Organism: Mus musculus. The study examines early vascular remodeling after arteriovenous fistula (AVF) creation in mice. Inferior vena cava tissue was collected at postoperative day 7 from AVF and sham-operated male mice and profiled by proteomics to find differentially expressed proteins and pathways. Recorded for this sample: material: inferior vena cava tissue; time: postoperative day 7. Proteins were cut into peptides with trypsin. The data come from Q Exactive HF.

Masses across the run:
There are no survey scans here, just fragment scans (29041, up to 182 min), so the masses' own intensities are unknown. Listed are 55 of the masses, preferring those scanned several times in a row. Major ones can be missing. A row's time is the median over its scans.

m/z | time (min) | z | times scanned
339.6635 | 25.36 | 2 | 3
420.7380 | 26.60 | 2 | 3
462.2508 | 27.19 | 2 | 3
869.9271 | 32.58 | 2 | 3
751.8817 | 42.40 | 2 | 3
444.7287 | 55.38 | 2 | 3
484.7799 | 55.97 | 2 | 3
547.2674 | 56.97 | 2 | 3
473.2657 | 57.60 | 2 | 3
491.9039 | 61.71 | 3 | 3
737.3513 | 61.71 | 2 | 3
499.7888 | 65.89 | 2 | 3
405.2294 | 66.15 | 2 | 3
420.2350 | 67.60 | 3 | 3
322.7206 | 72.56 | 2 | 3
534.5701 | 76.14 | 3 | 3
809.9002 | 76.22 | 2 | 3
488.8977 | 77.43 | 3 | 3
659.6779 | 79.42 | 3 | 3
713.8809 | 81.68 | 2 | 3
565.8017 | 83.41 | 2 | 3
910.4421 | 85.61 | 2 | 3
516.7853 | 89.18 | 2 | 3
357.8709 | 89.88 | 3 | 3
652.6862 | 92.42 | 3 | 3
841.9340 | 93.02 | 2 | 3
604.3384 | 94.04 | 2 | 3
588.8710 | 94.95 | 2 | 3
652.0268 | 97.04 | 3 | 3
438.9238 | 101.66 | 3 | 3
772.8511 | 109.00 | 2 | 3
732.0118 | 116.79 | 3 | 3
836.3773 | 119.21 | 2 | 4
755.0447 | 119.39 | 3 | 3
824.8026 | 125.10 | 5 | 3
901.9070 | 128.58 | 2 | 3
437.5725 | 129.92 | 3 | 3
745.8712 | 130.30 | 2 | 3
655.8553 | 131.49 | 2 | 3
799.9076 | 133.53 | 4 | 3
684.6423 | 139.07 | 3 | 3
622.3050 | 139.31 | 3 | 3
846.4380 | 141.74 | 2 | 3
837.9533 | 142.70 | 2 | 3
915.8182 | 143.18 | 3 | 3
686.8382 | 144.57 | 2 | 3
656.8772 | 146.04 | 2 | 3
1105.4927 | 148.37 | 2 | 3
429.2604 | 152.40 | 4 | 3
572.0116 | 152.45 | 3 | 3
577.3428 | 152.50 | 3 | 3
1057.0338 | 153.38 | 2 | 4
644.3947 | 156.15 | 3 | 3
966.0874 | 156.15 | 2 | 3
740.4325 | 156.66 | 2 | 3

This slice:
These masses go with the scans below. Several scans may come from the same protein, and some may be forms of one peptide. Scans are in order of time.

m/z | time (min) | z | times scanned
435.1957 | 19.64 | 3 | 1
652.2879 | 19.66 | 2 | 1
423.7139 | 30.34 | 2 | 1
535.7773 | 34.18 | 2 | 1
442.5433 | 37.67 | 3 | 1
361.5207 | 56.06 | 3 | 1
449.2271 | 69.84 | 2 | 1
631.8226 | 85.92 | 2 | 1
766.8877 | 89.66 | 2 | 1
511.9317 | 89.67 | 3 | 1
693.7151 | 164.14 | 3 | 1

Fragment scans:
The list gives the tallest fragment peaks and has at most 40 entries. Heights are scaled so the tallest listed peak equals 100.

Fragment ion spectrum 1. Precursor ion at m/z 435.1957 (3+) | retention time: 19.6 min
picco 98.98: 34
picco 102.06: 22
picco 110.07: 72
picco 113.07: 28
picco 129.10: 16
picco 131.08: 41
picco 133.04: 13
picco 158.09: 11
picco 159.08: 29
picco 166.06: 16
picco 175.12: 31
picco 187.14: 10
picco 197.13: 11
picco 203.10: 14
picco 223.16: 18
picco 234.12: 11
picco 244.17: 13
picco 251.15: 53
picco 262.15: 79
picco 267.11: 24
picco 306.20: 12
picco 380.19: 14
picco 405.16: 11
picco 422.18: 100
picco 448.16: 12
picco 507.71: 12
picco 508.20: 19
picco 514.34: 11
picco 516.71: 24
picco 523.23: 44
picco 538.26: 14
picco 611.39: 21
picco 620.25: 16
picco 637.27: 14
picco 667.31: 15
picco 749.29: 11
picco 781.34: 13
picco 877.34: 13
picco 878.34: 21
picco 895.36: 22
Top hit: GTLHEENTC(cam)SR
How sure: very high
Runners-up: none close
Ion assignments: y3 (422.18); y2 (262.15); imm(H) (110.07); int LH (251.15); y4 (523.23); a2 (131.08); y1 (175.12); b2 (159.08); int HE (267.11); y8^2+ (516.71); y7 (895.36); imm(E) (102.06); y7-NH3 (878.34); y8-NH3^2+ (508.20); int LH-CO (223.16); y5-NH3 (620.25); b6 (667.31); y5 (637.27); int LHE (380.19); b5 (538.26); imm(C(cam)) (133.04); b7 (781.34); a3 (244.17); y7-H2O (877.34); y8-H2O^2+ (507.71); y1-NH3 (158.09); y6-NH3 (749.29); y3-NH3 (405.16)

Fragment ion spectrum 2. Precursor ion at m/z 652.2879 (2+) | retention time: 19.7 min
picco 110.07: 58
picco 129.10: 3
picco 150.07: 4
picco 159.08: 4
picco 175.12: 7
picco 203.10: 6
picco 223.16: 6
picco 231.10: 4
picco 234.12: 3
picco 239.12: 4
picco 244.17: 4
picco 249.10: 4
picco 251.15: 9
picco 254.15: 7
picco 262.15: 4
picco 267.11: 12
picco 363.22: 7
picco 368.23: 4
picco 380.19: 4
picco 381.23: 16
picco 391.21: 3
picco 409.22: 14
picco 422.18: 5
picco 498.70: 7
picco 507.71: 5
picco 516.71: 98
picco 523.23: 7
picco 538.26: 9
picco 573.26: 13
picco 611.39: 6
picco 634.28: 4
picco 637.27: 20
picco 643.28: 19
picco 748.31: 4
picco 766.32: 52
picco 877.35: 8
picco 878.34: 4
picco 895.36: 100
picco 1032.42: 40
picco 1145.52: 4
Same neutral mass as scan 1, in a different charge state and at about the same time. The peaks in common include that scan's b5, y1, y2, y3, y4, y5, y7 and y8^2+.
Top hit: GTLHEENTC(cam)SR
How sure: very high
Runners-up: none close
Ion assignments: y7 (895.36); y8^2+ (516.71); imm(H) (110.07); y6 (766.32); y8 (1032.42); y5 (637.27); parent-H2O^2+ (643.28); a4 (381.23); b4 (409.22); y9^2+ (573.26); int HE (267.11); int LH (251.15); b5 (538.26); y7-H2O (877.35); y1 (175.12); b3-H2O (254.15); y4 (523.23); int LH-CO (223.16); y3 (422.18); y8-H2O^2+ (507.71); a3 (244.17); b2 (159.08); int LHE (380.19); int HE-H2O (249.10); int HE-CO (239.12); y7-NH3 (878.34); y6-H2O (748.31); y2 (262.15); b4-H2O (391.21)

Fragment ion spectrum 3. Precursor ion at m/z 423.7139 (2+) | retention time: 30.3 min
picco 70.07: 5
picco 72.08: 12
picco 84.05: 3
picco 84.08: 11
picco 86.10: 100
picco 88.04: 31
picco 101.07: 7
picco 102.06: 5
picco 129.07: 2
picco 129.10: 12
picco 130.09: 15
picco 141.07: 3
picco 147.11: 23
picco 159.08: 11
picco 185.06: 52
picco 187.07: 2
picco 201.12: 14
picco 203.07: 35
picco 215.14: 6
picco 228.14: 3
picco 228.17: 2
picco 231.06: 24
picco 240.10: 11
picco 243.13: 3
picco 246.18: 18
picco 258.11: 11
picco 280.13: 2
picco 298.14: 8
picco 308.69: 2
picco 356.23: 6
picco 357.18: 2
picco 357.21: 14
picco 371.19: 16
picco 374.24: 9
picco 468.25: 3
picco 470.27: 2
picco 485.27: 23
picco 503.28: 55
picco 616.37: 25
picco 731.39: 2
Top hit: DDIEQVK
How sure: very high
Runners-up: none close
Ion assignments: imm(L/I) (86.10); y4 (503.28); a2 (203.07); a1 (88.04); y5 (616.37); b2 (231.06); y4-H2O (485.27); y1 (147.11); y2 (246.18); int IEQ (371.19); y1-NH3 (130.09); y3-NH3 (357.21); y1-H2O (129.10); imm(V) (72.08); int EQ-H2O (240.10); int EQ (258.11); imm(K-NH3) (84.08); y3 (374.24); imm(Q) (101.07); y3-H2O (356.23); int IE-CO (215.14); imm(E) (102.06); imm(E-H2O) (84.05); int QV (228.14); int IE (243.13); y5^2+ (308.69); y2-H2O (228.17); int EQV (357.18); y6 (731.39)

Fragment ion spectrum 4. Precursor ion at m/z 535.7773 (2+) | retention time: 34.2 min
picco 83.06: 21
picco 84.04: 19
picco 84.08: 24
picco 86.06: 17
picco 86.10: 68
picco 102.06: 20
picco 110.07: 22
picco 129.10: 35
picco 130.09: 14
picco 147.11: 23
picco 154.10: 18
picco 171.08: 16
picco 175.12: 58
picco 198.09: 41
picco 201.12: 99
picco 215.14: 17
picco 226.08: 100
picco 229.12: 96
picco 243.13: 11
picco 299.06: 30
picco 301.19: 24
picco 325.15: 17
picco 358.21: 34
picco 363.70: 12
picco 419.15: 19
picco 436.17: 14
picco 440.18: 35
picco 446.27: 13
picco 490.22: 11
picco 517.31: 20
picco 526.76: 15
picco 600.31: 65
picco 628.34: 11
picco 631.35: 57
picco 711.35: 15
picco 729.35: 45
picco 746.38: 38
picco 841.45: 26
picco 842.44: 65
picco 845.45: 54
Top hit: VELEGGQGPGK
How sure: very high
Runners-up: none close
Ion assignments: a2 (201.12); b2 (229.12); imm(L/I) (86.10); y7 (600.31); y9 (842.44); y8 (729.35); y1-H2O (129.10); y4 (358.21); imm(K-NH3) (84.08); y3 (301.19); y1 (147.11); imm(E) (102.06); imm(E-H2O) (84.04); int EL-CO (215.14); y8-H2O (711.35); y1-NH3 (130.09); int EL (243.13)

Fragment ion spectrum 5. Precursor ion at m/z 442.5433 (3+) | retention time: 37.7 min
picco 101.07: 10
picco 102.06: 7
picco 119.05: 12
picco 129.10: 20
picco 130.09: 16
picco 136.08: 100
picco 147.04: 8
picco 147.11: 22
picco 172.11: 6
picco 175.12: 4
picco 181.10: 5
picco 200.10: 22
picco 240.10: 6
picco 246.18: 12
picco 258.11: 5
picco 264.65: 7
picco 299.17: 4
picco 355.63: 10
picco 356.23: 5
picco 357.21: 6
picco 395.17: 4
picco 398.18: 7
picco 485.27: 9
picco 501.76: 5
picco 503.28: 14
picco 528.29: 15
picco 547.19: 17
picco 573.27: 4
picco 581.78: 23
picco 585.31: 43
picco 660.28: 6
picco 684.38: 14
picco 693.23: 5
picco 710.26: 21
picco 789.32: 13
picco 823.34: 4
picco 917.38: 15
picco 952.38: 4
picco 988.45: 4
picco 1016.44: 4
Compared with scan 3, this peptide measures about 479.19 Da heavier. The peaks in common include that scan's y1, y2 and y4. Shifted by that mass: scan 3's b2 to 710.26 (b5 here).
Top hit: YC(cam)RDDIEQVK
How sure: very high
Runners-up: none close
Ion assignments: imm(Y) (136.08); y9^2+ (581.78); y1 (147.11); b5 (710.26); y1-H2O (129.10); int C(cam)RDD (547.19); y1-NH3 (130.09); y4 (503.28); y2 (246.18); b5^2+ (355.63); imm(Q) (101.07); y4-H2O (485.27); imm(E) (102.06); y3-NH3 (357.21); int EQ-H2O (240.10); int EQ (258.11); y8^2+ (501.76); b5-NH3 (693.23); y3-H2O (356.23); b7 (952.38); b6 (823.34); y9-NH3^2+ (573.27)

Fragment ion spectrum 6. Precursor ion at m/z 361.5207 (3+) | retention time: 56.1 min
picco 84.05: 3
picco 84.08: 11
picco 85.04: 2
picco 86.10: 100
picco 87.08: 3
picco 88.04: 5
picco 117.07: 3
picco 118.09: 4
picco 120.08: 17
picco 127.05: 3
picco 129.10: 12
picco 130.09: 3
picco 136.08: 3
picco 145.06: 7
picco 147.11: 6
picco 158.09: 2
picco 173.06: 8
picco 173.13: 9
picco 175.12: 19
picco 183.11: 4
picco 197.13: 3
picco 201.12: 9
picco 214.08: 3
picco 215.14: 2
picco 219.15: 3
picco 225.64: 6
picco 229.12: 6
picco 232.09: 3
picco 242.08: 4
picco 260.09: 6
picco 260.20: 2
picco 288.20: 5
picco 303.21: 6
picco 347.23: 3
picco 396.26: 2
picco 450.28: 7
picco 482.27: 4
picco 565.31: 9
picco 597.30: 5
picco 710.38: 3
Top hit: LC(cam)MLDFRK
How sure: very high
Runners-up: none close
Ion assignments: imm(L/I) (86.10); imm(F) (120.08); y1-H2O (129.10); imm(K-NH3) (84.08); y4 (565.31); int LD-CO (201.12); y3 (450.28); y2 (303.21); y1 (147.11); y3^2+ (225.64); int LD (229.12); imm(D) (88.04); y1-NH3 (130.09)

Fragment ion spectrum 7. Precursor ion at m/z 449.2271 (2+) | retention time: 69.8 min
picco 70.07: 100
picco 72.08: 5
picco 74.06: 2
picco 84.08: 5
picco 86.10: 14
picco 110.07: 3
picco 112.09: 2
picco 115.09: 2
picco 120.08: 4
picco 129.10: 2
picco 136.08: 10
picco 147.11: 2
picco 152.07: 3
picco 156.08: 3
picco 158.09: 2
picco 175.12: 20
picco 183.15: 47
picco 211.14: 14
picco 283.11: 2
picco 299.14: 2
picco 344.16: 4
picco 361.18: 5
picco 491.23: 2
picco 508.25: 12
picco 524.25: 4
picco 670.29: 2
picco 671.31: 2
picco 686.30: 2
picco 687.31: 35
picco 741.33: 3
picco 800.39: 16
Top hit: PLYSFDR
How sure: high
Runners-up: none close
Ion assignments: imm(P) (70.07); a2 (183.15); y5 (687.31); y1 (175.12); y6 (800.39); b2 (211.14); imm(L/I) (86.10); imm(Y) (136.08); y5^2+ (344.16); imm(F) (120.08); y4 (524.25); y1-NH3 (158.09); imm(R-NH3) (112.09); y5-NH3 (670.29)

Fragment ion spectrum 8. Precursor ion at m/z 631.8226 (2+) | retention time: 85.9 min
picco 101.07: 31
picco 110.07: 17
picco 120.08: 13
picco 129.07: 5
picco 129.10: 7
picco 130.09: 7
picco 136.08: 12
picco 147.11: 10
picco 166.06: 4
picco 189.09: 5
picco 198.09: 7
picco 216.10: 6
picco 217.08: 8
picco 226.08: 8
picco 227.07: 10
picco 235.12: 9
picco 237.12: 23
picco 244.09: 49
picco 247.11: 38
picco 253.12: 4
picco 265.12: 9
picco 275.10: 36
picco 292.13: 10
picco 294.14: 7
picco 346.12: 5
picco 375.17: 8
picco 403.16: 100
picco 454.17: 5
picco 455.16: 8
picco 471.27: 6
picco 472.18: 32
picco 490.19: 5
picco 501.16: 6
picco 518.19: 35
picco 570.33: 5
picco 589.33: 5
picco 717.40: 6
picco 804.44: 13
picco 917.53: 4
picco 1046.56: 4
Top hit: SEELSFVAGAPR
How sure: high
Runners-up: none close
Ion assignments: y8 (804.44); imm(F) (120.08); b2 (217.08); y5 (471.27); y7 (717.40); a2 (189.09); y6 (570.33); b3 (346.12); y9 (917.53); y10 (1046.56)

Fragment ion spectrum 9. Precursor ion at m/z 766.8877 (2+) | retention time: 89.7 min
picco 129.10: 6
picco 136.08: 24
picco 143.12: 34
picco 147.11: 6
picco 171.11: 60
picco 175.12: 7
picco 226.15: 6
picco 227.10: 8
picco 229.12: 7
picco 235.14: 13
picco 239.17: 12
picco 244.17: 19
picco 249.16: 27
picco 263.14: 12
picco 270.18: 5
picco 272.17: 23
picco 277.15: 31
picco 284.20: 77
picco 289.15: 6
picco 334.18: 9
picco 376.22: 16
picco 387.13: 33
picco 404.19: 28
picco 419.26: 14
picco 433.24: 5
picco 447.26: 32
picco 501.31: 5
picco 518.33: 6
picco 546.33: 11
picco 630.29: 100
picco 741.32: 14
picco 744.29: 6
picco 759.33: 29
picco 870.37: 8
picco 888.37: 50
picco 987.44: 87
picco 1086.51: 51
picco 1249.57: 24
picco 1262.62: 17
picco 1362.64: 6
Top hit: AVLYVVEEPEC(cam)PK
How sure: very high
Runners-up: none close
Ion assignments: y5 (630.29); y8 (987.44); b3 (284.20); b2 (171.11); y9 (1086.51); y7 (888.37); a2 (143.12); int PEC(cam) (387.13); b4 (447.26); int LY (277.15); y6 (759.33); y3 (404.19); int LY-CO (249.16); y10 (1249.57); imm(Y) (136.08); y2 (244.17); int VLY (376.22); a4 (419.26); y6-H2O (741.32); int YV-CO (235.14); int YV (263.14); b5 (546.33); int EP (227.10); y7-H2O (870.37); int VE (229.12); y1 (147.11); a5 (518.33); y2-H2O (226.15); y1-H2O (129.10)

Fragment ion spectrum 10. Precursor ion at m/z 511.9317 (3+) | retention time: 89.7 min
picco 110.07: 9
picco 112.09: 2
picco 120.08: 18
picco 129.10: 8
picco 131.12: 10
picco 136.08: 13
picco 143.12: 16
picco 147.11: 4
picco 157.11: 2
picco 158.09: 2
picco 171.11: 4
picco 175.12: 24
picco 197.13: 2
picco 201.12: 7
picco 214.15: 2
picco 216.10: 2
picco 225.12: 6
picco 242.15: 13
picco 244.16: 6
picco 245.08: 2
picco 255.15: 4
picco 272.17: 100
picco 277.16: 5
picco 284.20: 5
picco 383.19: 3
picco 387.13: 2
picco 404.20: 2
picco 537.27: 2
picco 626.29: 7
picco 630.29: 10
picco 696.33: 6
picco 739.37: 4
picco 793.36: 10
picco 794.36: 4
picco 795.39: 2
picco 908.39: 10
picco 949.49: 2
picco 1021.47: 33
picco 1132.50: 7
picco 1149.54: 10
Top hit: AVLYVVEEPEC(cam)PK isolated at M+1
How sure: moderate
Runners-up: none close
Ion assignments: a2 (143.12); imm(Y) (136.08); y5 (630.29); y1-H2O (129.10); y2 (244.16); b3 (284.20); y1 (147.11); b2 (171.11); y3 (404.20)

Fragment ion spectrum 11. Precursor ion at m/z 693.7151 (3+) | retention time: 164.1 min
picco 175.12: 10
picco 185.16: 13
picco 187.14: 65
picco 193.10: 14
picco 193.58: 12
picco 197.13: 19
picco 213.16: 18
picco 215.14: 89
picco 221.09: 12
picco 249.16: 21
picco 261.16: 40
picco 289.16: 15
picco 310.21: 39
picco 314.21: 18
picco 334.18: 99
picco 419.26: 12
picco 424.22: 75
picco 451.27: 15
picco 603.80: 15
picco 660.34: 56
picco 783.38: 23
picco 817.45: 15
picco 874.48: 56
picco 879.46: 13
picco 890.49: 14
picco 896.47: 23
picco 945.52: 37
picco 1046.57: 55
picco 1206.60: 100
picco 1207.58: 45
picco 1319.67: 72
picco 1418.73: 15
Top hit: LGYLTLVLC(cam)TAHTLVYGGK
How sure: very high
Runners-up: none close
Ion assignments: y11 (1206.60); b3 (334.18); int LT (215.14); y4 (424.22); y12 (1319.67); int LT-CO (187.14); y8 (874.48); y12^2+ (660.34); y10 (1046.57); y3 (261.16); y9 (945.52); int LT-H2O (197.13); int TLV (314.21); int LV (213.16); y11^2+ (603.80); int HTLV (451.27); int GY-CO (193.10); int LV-CO (185.16); int GY (221.09)

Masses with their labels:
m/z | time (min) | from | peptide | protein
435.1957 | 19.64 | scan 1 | GTLHEENTC(cam)SR | Itgb3
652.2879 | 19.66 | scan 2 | GTLHEENTC(cam)SR | Itgb3
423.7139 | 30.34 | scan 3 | DDIEQVK | Itgb3
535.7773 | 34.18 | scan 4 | VELEGGQGPGK | Itga7
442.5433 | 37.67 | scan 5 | YC(cam)RDDIEQVK | Itgb3
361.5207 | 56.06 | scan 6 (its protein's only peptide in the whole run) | LC(cam)MLDFRK | Adamts16 (rests on one peptide)
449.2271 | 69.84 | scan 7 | PLYSFDR | Itga7
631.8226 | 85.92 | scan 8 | SEELSFVAGAPR | Itga7
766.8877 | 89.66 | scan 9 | AVLYVVEEPEC(cam)PK | Itgb3
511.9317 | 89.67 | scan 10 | AVLYVVEEPEC(cam)PK isolated at M+1 (uncertain) | Itgb3, if the peptide is right
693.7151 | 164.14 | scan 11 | LGYLTLVLC(cam)TAHTLVYGGK | Steap4

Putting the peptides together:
- Scans 1, 2, 3, 5 and 9: 4 peptides of Integrin beta-3 (Itgb3, O54890). These scans cover residues 648-668 and 702-714 of its 787 residues. Scan 10 may belong here too.
- Scans 4, 7 and 8: 3 peptides of Integrin alpha-7 (Itga7, Q61738). These scans cover residues 320-331, 925-935 and 1005-1011 of its 1179 residues.